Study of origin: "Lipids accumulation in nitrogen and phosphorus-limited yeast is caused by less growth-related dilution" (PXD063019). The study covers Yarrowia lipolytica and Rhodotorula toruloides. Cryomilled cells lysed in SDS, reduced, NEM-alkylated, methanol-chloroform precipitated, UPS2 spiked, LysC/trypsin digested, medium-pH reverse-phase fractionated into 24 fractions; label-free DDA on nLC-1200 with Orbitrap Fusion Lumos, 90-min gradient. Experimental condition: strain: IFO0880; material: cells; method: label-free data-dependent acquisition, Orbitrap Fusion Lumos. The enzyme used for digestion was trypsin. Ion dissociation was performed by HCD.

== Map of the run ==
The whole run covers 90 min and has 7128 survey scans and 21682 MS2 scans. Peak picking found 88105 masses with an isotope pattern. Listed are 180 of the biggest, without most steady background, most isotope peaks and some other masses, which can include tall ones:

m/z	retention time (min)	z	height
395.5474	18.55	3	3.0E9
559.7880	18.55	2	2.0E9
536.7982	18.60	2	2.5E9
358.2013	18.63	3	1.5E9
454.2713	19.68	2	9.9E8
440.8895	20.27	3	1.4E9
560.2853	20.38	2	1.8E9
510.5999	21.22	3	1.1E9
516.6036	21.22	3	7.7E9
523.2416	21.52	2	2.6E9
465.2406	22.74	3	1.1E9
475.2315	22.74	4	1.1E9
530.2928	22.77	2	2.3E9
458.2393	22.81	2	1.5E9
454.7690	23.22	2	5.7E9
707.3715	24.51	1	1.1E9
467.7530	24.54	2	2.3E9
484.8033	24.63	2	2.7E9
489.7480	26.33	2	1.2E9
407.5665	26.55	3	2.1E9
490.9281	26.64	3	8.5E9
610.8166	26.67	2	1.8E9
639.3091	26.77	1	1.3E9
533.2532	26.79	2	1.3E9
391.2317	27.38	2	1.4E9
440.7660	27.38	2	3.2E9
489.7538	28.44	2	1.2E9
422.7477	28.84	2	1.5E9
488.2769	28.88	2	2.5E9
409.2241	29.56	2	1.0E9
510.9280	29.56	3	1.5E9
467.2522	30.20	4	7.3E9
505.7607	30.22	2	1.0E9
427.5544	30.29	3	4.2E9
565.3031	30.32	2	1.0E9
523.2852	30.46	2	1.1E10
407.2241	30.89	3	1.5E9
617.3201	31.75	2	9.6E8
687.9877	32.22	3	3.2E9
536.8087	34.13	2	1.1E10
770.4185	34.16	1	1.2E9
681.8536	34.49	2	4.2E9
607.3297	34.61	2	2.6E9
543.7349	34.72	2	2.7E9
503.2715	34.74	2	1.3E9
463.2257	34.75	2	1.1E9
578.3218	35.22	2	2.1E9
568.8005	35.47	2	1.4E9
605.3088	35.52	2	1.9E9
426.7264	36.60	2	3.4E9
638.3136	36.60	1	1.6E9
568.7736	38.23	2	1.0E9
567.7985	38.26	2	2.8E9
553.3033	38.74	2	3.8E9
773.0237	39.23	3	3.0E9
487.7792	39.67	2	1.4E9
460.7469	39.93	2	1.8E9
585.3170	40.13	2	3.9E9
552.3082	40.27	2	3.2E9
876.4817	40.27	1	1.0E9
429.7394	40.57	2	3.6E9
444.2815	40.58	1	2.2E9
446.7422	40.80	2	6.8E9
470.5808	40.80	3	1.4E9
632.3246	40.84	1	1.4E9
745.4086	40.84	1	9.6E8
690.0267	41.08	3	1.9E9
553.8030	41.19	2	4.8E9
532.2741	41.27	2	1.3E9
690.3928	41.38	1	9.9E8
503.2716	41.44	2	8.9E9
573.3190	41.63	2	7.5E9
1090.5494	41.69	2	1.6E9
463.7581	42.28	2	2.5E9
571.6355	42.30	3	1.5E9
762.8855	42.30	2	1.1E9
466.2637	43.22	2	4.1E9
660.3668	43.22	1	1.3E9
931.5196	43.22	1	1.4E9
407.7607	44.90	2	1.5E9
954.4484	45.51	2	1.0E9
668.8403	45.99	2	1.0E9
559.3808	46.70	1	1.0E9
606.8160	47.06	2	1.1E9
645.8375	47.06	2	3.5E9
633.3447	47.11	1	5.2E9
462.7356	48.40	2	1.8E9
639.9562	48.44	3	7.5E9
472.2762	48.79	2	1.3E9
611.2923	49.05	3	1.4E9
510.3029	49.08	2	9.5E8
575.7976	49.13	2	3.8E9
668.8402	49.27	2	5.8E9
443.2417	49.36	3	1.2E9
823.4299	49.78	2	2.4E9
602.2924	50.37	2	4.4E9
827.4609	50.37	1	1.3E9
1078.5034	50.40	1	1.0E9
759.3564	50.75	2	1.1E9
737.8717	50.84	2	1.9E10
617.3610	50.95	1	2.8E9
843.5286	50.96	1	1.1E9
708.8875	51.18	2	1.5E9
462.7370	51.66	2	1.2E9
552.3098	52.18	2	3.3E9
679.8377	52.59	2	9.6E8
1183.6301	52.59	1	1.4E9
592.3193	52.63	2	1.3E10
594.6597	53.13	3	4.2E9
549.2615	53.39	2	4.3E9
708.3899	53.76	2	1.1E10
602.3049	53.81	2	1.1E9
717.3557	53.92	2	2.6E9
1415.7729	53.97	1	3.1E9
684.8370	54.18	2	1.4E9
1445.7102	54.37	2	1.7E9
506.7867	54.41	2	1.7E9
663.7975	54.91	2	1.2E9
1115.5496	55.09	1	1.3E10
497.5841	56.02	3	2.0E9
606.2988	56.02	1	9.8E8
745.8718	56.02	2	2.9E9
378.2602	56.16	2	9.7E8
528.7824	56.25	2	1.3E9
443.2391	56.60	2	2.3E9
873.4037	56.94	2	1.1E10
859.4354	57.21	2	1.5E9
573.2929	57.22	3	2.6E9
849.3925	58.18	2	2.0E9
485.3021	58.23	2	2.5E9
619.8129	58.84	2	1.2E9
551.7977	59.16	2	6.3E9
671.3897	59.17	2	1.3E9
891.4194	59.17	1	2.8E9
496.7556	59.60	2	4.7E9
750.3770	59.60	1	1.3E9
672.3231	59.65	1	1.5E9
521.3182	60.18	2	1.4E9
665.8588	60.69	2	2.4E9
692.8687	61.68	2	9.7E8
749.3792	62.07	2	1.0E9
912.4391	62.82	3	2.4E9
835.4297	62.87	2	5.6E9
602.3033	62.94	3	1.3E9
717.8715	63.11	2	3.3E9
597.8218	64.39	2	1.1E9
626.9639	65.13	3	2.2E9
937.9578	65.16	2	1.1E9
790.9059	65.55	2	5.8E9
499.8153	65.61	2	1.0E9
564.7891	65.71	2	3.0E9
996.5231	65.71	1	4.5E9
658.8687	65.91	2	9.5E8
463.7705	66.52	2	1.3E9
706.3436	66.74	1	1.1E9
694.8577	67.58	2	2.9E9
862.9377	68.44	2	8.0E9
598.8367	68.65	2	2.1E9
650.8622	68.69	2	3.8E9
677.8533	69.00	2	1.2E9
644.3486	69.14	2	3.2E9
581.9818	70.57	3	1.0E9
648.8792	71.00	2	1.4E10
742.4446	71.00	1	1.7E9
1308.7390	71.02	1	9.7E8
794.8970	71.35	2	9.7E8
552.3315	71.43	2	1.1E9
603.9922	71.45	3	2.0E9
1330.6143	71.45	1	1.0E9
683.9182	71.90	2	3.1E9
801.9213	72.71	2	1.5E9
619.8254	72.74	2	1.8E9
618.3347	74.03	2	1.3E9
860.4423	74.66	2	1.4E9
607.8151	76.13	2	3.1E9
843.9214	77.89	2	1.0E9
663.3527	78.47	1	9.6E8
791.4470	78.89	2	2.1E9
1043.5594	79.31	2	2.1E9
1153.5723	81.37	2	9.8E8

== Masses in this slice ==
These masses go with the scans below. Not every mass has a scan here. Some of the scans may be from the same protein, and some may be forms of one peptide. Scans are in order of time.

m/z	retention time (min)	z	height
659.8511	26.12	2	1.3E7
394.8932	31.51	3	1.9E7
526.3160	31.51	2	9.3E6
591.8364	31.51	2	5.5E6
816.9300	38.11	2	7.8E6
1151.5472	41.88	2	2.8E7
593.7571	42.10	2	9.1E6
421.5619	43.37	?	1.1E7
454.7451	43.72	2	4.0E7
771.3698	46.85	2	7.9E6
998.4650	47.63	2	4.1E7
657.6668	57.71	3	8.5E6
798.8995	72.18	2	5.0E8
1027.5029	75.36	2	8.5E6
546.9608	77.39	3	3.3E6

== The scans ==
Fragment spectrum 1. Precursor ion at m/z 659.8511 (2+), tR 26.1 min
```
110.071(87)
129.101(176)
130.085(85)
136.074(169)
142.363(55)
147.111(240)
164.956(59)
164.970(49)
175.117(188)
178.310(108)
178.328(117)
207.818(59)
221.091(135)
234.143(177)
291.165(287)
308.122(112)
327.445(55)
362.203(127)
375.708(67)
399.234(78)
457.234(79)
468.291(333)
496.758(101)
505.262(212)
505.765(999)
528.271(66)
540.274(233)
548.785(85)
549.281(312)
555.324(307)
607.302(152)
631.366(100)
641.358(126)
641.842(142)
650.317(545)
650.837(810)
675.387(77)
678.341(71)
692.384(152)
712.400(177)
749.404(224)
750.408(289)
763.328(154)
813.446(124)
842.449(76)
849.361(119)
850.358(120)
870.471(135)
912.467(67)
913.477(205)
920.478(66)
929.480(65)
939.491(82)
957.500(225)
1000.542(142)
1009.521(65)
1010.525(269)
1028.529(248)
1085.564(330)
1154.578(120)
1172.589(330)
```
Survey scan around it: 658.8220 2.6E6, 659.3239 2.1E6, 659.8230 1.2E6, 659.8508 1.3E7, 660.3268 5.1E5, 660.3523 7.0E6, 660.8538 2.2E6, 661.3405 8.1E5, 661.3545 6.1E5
Peptide candidates:
1) RLEELATGSAGSK, probability 0.99
From: Uncharacterized protein (FGENESH: predicted gene_9.432, A0A0K3CL95)
Identified fragments: 147.111: y_1, 234.143: y_2, 291.165: y_3, 362.203: y_4, 607.302: y_7, 678.341: y_8, 920.478: y_10, 399.234: b_3, 528.271: b_4, 641.358: b_5, 712.400: b_6, 813.446: b_7, 870.471: b_8, 957.500: b_9, 1028.529: b_10, 1085.564: b_11, 1172.589: b_12, 129.101: y_1-H2O, 130.085: y_1-NH3, 939.491: b_9-H2O, 1010.525: b_10-H2O, 505.765: b_10-H2O²⁺, 1154.578: b_12-H2O, 1000.542: a_10, 650.837: p-H2O²⁺
Apparently also in the isolation window: YGSPYGHSPPVR, charge 2, m/z 658.82; its peaks: 175.117: y_1, 221.091: b_2, 308.122: b_3, 468.291: y_4, 555.324: y_5, 692.384: y_6, 749.404: y_7, 912.467: y_8, 1009.521: y_9

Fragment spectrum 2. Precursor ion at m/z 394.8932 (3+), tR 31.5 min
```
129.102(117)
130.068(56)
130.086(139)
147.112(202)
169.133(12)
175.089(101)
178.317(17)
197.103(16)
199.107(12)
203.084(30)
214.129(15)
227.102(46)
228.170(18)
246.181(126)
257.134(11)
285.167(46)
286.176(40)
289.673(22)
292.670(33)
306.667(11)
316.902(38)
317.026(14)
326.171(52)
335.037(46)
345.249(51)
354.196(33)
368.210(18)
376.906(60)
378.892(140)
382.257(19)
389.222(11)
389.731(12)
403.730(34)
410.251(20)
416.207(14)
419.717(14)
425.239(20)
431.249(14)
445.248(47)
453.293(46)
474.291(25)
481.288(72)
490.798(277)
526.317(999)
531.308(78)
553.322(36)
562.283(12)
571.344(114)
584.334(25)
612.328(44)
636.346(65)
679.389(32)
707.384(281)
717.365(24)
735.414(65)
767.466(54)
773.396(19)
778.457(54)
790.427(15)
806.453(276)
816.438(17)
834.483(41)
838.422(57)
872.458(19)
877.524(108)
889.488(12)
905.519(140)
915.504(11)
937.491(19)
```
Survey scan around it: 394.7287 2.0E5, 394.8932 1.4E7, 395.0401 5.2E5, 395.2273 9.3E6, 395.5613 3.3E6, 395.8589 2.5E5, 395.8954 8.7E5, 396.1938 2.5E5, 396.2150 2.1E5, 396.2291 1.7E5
Peptide candidates:
1) MAGRPVPEVVK, probability 0.99
From: Chitin synthase activator (AAT19DRAFT_11639, A0A2S9ZW51)
Identified fragments: 147.112: y_1, 246.181: y_2, 345.249: y_3, 474.291: y_4, 571.344: y_5, 286.176: y_5²⁺, 767.466: y_7, 490.798: y_9²⁺, 526.317: y_10²⁺, 203.084: b_2, 416.207: b_4, 257.134: b_5²⁺, 612.328: b_6, 306.667: b_6²⁺, 838.422: b_8, 419.717: b_8²⁺, 937.491: b_9, 129.102: y_1-H2O, 130.086: y_1-NH3, 228.170: y_2-H2O, 175.089: a_2, 584.334: a_6, 389.222: p-NH3³⁺, 199.107: int PE-CO, 214.129: int GR, 227.102: int PE, 285.167: int AGR, 326.171: int VPE, 410.251: int GRPV, 425.239: int VPEV

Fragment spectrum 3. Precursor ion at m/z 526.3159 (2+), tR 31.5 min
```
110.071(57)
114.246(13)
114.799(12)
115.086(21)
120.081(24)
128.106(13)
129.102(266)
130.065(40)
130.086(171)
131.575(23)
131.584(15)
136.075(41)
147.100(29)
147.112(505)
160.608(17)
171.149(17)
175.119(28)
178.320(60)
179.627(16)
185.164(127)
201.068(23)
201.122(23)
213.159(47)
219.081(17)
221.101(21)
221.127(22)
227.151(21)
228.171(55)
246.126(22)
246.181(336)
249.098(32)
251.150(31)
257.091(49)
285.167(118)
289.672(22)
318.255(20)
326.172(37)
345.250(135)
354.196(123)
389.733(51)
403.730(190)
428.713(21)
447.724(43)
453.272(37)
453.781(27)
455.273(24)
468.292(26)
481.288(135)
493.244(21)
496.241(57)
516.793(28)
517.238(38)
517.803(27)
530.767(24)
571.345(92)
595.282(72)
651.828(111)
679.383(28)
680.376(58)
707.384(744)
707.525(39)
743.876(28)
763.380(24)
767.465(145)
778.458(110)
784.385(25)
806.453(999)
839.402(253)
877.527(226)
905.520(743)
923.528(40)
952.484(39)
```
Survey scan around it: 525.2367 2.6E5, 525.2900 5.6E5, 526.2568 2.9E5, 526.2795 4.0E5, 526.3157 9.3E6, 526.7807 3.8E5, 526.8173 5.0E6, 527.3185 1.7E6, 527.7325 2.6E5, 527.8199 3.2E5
Against scan 2, the neutral mass is about 131.04 Da lighter. The two peak together, so the shorter may have broken off the longer in the ion source. Recurring here: scan 2's y_1, y_2, y_3, y_5 and y_7. Moved by the same mass, divided by the ion's charge: that scan's b_4 to 285.167 (b_3 here), b_6 to 481.288 (b_5 here), b_8 to 707.384 (b_7 here), b_8²⁺ to 354.196 (b_7²⁺ here), b_9 to 806.453 (b_8 here).
Peptide candidates:
1) AGRPVPEVVK, probability 0.99
From: Chitin synthase activator (AAT19DRAFT_11639, A0A2S9ZW51)
Identified fragments: 147.112: y_1, 246.181: y_2, 345.250: y_3, 571.345: y_5, 767.465: y_7, 285.167: b_3, 481.288: b_5, 289.672: b_6²⁺, 707.384: b_7, 354.196: b_7²⁺, 806.453: b_8, 403.730: b_8²⁺, 905.520: b_9, 129.102: y_1-H2O, 130.086: y_1-NH3, 228.171: y_2-H2O, 778.458: a_8, 877.527: a_9, 517.803: p-NH3²⁺, 326.172: int VPE

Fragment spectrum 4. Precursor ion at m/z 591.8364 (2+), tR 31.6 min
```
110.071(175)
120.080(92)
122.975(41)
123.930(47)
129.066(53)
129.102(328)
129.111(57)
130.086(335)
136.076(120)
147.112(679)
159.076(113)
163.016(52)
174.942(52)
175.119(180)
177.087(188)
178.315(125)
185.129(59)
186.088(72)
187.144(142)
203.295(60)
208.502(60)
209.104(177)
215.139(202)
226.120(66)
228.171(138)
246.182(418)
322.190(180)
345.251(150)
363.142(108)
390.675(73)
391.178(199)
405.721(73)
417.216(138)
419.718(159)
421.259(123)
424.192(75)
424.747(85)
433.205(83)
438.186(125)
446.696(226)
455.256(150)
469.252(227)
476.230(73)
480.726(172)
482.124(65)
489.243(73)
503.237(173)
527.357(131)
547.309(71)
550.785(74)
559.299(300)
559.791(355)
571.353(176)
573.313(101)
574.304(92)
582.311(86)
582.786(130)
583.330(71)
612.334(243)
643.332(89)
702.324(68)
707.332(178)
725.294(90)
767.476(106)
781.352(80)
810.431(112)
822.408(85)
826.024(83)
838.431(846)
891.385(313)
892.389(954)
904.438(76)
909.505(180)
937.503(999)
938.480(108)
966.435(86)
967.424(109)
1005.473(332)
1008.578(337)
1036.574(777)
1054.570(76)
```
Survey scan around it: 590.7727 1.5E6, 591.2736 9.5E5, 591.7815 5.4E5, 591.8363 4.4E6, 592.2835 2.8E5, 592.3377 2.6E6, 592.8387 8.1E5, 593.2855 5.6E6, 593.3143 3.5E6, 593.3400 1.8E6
Same neutral mass as scan 2, in a different charge state and at about the same time. Shared peaks include that scan's b_8, b_8²⁺, b_9, y_1, y_2, y_3, y_5 and y_7.
Peptide candidates:
1) MAGRPVPEVVK, probability 0.95
From: Chitin synthase activator (AAT19DRAFT_11639, A0A2S9ZW51)
Identified fragments: 147.112: y_1, 246.182: y_2, 345.251: y_3, 571.353: y_5, 767.476: y_7, 612.334: b_6, 838.431: b_8, 419.718: b_8²⁺, 937.503: b_9, 469.252: b_9²⁺, 1036.574: b_10, 129.102: y_1-H2O, 130.086: y_1-NH3, 228.171: y_2-H2O, 810.431: a_8, 909.505: a_9, 1008.578: a_10, 583.330: p-NH3²⁺

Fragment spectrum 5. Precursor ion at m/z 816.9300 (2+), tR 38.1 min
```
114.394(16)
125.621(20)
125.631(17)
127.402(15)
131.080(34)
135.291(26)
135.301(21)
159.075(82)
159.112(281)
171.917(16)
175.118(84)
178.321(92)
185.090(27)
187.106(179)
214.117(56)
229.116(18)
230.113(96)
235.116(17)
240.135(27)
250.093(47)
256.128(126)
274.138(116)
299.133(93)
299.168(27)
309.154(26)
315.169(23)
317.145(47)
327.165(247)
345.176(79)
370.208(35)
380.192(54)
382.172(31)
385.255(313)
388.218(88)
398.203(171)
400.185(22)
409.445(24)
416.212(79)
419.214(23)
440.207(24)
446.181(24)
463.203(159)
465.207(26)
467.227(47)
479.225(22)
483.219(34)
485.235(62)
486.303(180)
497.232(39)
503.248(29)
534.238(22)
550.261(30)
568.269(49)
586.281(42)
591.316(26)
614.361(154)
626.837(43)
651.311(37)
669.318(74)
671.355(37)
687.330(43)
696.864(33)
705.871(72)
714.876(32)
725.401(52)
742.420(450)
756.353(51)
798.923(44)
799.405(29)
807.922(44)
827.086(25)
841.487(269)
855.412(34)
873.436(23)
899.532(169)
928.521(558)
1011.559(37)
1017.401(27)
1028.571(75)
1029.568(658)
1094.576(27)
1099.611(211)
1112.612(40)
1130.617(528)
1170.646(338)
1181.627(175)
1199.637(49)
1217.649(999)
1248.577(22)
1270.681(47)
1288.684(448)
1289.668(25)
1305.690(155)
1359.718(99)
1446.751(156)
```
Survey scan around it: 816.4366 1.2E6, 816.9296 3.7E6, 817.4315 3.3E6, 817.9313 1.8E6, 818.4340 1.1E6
Peptide candidates:
1) SVSAASTTSVQQTPLR, probability 0.99
From: Proteophosphoglycan ppg4 (AAT19DRAFT_8665, A0A2T0AHV2)
Identified fragments: 175.118: y_1, 385.255: y_3, 486.303: y_4, 614.361: y_5, 742.420: y_6, 841.487: y_7, 928.521: y_8, 1029.568: y_9, 1130.617: y_10, 1217.649: y_11, 1288.684: y_12, 1359.718: y_13, 1446.751: y_14, 187.106: b_2, 274.138: b_3, 345.176: b_4, 416.212: b_5, 503.248: b_6, 1011.559: y_9-H2O, 1112.612: y_10-H2O, 1199.637: y_11-H2O, 1270.681: y_12-H2O, 671.355: y_13-H2O²⁺, 714.876: y_14-H2O²⁺, 256.128: b_3-H2O, 327.165: b_4-H2O, 398.203: b_5-H2O, 485.235: b_6-H2O, 586.281: b_7-H2O, 687.330: b_8-H2O, 873.436: b_10-H2O, 159.112: a_2, 388.218: a_5, 807.922: p-H2O²⁺, 131.080: int SA-CO, 159.075: int SA, 230.113: int QT, 317.145: int SAAS

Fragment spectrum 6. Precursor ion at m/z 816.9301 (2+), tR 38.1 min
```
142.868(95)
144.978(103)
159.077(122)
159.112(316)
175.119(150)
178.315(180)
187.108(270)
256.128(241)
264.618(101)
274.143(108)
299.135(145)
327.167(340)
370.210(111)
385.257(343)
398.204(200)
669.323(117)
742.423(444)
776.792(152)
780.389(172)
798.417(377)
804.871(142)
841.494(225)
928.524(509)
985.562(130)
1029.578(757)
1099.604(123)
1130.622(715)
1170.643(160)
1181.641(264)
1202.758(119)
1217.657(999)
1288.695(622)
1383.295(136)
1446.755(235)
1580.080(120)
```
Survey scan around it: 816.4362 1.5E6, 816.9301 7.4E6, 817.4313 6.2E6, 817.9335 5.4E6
The same precursor as scan 5 and at about the same time. Recurring here: scan 5's y_6, y_7, y_8, y_9, y_10, y_11, y_12 and y_14.
Peptide candidates:
1) SVSAASTTSVQQTPLR, probability 0.99
From: Proteophosphoglycan ppg4 (AAT19DRAFT_8665, A0A2T0AHV2)
Identified fragments: 175.119: y_1, 385.257: y_3, 742.423: y_6, 841.494: y_7, 928.524: y_8, 1029.578: y_9, 1130.622: y_10, 1217.657: y_11, 1288.695: y_12, 1446.755: y_14, 187.108: b_2, 274.143: b_3, 256.128: b_3-H2O, 327.167: b_4-H2O, 398.204: b_5-H2O, 159.112: a_2, 159.077: int SA

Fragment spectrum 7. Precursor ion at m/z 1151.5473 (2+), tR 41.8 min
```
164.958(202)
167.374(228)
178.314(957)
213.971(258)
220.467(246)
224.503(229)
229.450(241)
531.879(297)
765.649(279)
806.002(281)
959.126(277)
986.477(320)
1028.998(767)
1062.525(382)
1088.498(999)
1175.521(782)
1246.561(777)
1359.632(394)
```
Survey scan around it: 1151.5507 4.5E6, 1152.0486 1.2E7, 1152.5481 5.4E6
Peptide candidates:
1) ASSPGAASGSGLLASPSAGSDAGQGGGK, probability 0.60
From: Proteophosphoglycan ppg4 (AAT19DRAFT_8665, A0A2T0AHV2), if the peptide is right
Identified fragments: 1088.498: y_13, 1175.521: y_14, 1246.561: y_15, 1359.632: y_16, 1028.998: y_25²⁺

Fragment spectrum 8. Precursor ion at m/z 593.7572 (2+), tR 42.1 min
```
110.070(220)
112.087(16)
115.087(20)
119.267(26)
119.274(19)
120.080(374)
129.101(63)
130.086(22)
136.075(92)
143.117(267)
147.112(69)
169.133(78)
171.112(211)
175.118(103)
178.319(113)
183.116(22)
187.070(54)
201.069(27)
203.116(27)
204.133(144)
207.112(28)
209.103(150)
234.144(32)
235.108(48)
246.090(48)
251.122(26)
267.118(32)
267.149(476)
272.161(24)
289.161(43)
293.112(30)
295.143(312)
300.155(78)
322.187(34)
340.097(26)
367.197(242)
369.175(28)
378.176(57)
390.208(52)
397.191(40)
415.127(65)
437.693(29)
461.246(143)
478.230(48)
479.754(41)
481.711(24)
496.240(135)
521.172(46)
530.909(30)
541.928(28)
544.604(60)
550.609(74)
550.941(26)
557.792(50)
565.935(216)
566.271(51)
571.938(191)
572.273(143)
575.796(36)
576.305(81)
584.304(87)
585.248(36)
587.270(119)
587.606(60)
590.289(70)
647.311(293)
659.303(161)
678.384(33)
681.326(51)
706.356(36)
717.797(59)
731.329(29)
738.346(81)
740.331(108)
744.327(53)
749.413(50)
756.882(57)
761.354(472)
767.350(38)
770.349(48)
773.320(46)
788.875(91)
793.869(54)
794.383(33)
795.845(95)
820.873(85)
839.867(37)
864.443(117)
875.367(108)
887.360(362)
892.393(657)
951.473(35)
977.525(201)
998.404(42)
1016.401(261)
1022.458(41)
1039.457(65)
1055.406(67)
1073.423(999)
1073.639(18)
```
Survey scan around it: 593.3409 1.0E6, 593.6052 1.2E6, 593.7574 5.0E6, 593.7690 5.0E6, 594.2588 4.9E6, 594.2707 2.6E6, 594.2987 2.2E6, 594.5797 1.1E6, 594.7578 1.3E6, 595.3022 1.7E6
Peptide candidates:
1) LGEC(nem)YEYGK, probability 0.99
From: Chitin synthase activator (AAT19DRAFT_11639, A0A2S9ZW51)
Identified fragments: 147.112: y_1, 204.133: y_2, 367.197: y_3, 496.240: y_4, 659.303: y_5, 887.360: y_6, 1016.401: y_7, 1073.423: y_8, 171.112: b_2, 300.155: b_3, 129.101: y_1-H2O, 130.086: y_1-NH3, 478.230: y_4-H2O, 1055.406: y_8-H2O, 143.117: a_2, 272.161: a_3, 585.248: p-NH3²⁺, 415.127: int GEC(nem), 521.172: int EC(nem)Y, 136.075: imm Y

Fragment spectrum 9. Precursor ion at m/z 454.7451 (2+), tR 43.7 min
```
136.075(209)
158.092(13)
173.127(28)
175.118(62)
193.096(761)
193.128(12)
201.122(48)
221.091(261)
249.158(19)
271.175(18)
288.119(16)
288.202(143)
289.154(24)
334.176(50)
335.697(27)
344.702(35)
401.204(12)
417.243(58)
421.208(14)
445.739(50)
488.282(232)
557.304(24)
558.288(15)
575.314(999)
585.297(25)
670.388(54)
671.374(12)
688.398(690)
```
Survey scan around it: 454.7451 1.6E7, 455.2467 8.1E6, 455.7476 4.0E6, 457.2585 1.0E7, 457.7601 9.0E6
Peptide candidates:
1) GYLSAELR, probability 0.99
From: RHTO0S21e02696g1_1 (FGENESH: predicted gene_9.1, A0A061BG80)
Identified fragments: 175.118: y_1, 288.202: y_2, 417.243: y_3, 488.282: y_4, 575.314: y_5, 688.398: y_6, 344.702: y_6²⁺, 221.091: b_2, 334.176: b_3, 421.208: b_4, 158.092: y_1-NH3, 271.175: y_2-NH3, 557.304: y_5-H2O, 558.288: y_5-NH3, 670.388: y_6-H2O, 671.374: y_6-NH3, 335.697: y_6-H2O²⁺, 193.096: a_2, 445.739: p-H2O²⁺, 173.127: int LS-CO, 201.122: int LS, 288.119: int SAE, 401.204: int LSAE, 136.075: imm Y

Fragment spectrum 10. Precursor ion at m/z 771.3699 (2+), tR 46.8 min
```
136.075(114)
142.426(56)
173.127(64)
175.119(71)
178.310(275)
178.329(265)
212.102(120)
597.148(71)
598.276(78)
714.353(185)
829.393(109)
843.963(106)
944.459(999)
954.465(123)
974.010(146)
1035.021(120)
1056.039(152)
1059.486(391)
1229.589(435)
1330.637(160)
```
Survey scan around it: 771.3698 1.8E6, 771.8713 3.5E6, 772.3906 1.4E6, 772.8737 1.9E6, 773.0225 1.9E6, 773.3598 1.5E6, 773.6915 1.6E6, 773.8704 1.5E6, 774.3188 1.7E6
Peptide candidates:
1) NPTGIDPTQEQWR, probability 0.99
From: Aspartate aminotransferase (Rt10032_c05g2275, A0A511KD06)
Identified fragments: 175.119: y_1, 944.459: y_7, 1059.486: y_8, 1229.589: y_10, 1330.637: y_11, 714.353: y_12²⁺, 212.102: b_2, 598.276: b_6, 829.393: y_6-H2O

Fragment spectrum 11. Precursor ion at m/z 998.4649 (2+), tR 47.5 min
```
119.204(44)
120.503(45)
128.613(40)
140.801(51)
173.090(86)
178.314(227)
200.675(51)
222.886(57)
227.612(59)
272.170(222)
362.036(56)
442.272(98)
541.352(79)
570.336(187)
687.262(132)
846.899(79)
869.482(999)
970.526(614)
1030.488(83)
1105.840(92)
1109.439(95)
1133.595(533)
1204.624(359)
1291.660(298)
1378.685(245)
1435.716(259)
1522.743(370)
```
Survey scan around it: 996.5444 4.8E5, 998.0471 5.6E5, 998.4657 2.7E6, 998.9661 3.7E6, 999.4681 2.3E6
Peptide candidates:
1) ATDDASGSSAYTPSGSVGLPR, probability 0.99
From: Uncharacterized protein (FGENESH: predicted gene_9.432, A0A0K3CL95)
Identified fragments: 272.170: y_2, 442.272: y_4, 541.352: y_5, 869.482: y_9, 970.526: y_10, 1133.595: y_11, 1204.624: y_12, 1291.660: y_13, 1378.685: y_14, 1435.716: y_15, 1522.743: y_16, 173.090: b_2, 687.262: b_8-H2O, 1109.439: b_12-H2O

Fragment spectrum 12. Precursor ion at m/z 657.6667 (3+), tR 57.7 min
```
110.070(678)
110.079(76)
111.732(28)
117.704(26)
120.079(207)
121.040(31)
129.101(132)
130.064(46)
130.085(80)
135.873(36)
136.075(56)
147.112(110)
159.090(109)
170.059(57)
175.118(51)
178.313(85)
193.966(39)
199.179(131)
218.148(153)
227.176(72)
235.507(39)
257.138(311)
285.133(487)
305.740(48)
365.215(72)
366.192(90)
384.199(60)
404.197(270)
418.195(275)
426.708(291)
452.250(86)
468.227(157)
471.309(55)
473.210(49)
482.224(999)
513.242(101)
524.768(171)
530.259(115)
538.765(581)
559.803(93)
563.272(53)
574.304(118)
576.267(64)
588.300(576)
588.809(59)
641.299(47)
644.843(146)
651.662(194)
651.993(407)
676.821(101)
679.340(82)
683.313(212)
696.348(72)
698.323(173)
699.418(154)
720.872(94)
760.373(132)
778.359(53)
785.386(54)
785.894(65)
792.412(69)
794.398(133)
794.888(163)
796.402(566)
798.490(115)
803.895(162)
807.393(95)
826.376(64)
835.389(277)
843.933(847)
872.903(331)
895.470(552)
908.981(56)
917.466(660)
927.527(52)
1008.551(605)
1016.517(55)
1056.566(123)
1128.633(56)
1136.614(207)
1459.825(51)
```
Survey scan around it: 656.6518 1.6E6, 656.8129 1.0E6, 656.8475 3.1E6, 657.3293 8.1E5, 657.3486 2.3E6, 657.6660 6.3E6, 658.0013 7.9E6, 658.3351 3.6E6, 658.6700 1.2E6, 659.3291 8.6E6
Peptide candidates:
1) HFVEQGHQLVLCQSFAK, probability 0.99
From: Aspartate aminotransferase (Rt10032_c05g2275, A0A511KD06)
Identified fragments: 147.112: y_1, 218.148: y_2, 365.215: y_3, 452.250: y_4, 683.313: y_6, 796.402: y_7, 895.470: y_8, 1008.551: y_9, 1136.614: y_10, 794.398: y_14²⁺, 843.933: y_15²⁺, 917.466: y_16²⁺, 285.133: b_2, 384.199: b_3, 513.242: b_4, 641.299: b_5, 698.323: b_6, 835.389: b_7, 418.195: b_7²⁺, 482.224: b_8²⁺, 538.765: b_9²⁺, 588.300: b_10²⁺, 644.843: b_11²⁺, 696.348: b_12²⁺, 760.373: b_13²⁺, 803.895: b_14²⁺, 129.101: y_1-H2O, 130.085: y_1-NH3, 563.272: y_5-NH3, 559.803: y_10-H2O²⁺, 720.872: y_13-H2O²⁺, 785.386: y_14-H2O²⁺, 785.894: y_14-NH3²⁺, 366.192: b_3-H2O, 530.259: b_9-NH3²⁺, 794.888: b_14-H2O²⁺, 257.138: a_2, 651.662: p-H2O³⁺, 651.993: p-NH3³⁺, 110.070: imm H, 120.079: imm F

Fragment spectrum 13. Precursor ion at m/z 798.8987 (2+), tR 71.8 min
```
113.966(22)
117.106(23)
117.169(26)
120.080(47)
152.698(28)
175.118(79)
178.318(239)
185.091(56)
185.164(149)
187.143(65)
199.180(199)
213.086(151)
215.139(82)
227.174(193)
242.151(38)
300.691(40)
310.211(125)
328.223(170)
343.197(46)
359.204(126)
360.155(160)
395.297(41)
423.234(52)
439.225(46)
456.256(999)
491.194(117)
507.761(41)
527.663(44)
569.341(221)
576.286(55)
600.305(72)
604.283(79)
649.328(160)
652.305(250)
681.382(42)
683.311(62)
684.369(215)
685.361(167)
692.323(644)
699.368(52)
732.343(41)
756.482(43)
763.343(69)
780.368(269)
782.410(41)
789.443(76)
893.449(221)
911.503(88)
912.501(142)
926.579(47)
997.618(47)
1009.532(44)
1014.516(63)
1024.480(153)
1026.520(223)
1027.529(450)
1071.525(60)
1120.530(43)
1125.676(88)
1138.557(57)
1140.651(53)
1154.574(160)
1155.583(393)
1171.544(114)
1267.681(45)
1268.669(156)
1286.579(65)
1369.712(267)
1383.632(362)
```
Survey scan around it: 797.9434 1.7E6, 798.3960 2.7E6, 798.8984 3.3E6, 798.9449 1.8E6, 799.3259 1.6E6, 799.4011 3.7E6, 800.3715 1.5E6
Peptide candidates: unknown

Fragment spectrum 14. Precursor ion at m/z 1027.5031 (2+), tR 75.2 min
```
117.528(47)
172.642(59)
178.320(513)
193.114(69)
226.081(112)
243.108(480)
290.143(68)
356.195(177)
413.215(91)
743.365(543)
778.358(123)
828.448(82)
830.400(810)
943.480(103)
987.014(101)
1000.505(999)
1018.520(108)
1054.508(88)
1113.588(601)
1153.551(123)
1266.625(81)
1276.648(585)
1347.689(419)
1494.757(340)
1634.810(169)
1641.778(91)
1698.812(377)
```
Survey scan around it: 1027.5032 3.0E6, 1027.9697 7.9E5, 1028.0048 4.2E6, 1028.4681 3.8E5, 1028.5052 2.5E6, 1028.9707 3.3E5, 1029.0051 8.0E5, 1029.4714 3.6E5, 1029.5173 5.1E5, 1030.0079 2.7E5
Peptide candidates:
1) NQIGM(ox)FAYLGISPEQVDR, probability 0.99
From: Aspartate aminotransferase (Rt10032_c05g2275, A0A511KD06)
Identified fragments: 290.143: y_2, 743.365: y_6, 830.400: y_7, 943.480: y_8, 1000.505: y_9, 1113.588: y_10, 1276.648: y_11, 1347.689: y_12, 1494.757: y_13, 1641.778: y_14, 1698.812: y_15, 243.108: b_2, 356.195: b_3, 413.215: b_4, 778.358: b_7, 1054.508: b_9, 1634.810: y_15-CH4SO, 226.081: b_2-NH3

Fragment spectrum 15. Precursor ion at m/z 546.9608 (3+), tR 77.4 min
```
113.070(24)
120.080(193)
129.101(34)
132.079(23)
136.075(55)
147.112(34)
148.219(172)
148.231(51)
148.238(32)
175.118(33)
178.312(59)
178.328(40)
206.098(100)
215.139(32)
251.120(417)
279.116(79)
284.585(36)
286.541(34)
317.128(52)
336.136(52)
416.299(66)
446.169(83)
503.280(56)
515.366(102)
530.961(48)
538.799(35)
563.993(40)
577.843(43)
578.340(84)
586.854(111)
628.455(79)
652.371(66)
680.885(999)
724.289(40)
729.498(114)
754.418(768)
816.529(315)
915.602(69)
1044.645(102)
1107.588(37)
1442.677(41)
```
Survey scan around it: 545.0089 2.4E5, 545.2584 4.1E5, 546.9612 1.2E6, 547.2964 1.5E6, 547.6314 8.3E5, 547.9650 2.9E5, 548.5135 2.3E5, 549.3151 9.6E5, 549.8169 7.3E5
Peptide candidates:
1) MFGMQEVSTLVRIK, probability 0.99
From: Uncharacterized protein (FGENESH: predicted gene_9.432, A0A0K3CL95)
Identified fragments: 147.112: y_1, 416.299: y_3, 515.366: y_4, 628.455: y_5, 729.498: y_6, 816.529: y_7, 915.602: y_8, 1044.645: y_9, 586.854: y_10²⁺, 652.371: y_11²⁺, 680.885: y_12²⁺, 754.418: y_13²⁺, 503.280: y_13³⁺, 279.116: b_2, 336.136: b_3, 724.289: b_6, 129.101: y_1-H2O, 577.843: y_10-H2O²⁺, 578.340: y_10-NH3²⁺, 251.120: a_2, 215.139: int TL, 317.128: int GMQ, 446.169: int GMQE, 120.080: imm F

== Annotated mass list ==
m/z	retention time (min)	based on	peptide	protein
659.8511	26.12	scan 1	RLEELATGSAGSK	Uncharacterized protein (A0A0K3CL95)
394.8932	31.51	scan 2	MAGRPVPEVVK	Chitin synthase activator (A0A2S9ZW51)
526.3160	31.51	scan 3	AGRPVPEVVK	Chitin synthase activator (A0A2S9ZW51)
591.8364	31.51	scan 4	MAGRPVPEVVK	Chitin synthase activator (A0A2S9ZW51)
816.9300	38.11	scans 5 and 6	SVSAASTTSVQQTPLR	Proteophosphoglycan ppg4 (A0A2T0AHV2)
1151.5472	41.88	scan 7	ASSPGAASGSGLLASPSAGSDAGQGGGK (uncertain)	Proteophosphoglycan ppg4 (A0A2T0AHV2), if the peptide is right
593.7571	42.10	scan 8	LGEC(nem)YEYGK	Chitin synthase activator (A0A2S9ZW51)
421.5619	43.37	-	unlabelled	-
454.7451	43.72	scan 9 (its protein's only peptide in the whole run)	GYLSAELR	RHTO0S21e02696g1_1 (A0A061BG80) (rests on one peptide)
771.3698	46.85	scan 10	NPTGIDPTQEQWR	Aspartate aminotransferase (A0A511KD06)
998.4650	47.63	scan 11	ATDDASGSSAYTPSGSVGLPR	Uncharacterized protein (A0A0K3CL95)
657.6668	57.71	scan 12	HFVEQGHQLVLCQSFAK	Aspartate aminotransferase (A0A511KD06)
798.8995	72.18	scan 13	unlabelled	-
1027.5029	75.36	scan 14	NQIGM(ox)FAYLGISPEQVDR	Aspartate aminotransferase (A0A511KD06)
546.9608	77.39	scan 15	MFGMQEVSTLVRIK	Uncharacterized protein (A0A0K3CL95)

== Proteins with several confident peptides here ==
- Scans 1, 11 and 15: 3 peptides of Uncharacterized protein (FGENESH: predicted gene_9.432, A0A0K3CL95). These scans cover residues 667-679, 866-879 and 1179-1199 of its 1384 residues.
- Scans 2, 3, 4 and 8: 3 peptides of Chitin synthase activator (AAT19DRAFT_11639, A0A2S9ZW51). These scans cover residues 489-497 and 602-612 of its 832 residues.
- Scans 10, 12 and 14: 3 peptides of Aspartate aminotransferase (Rt10032_c05g2275, A0A511KD06). These scans cover residues 207-219, 255-271 and 368-385 of its 425 residues.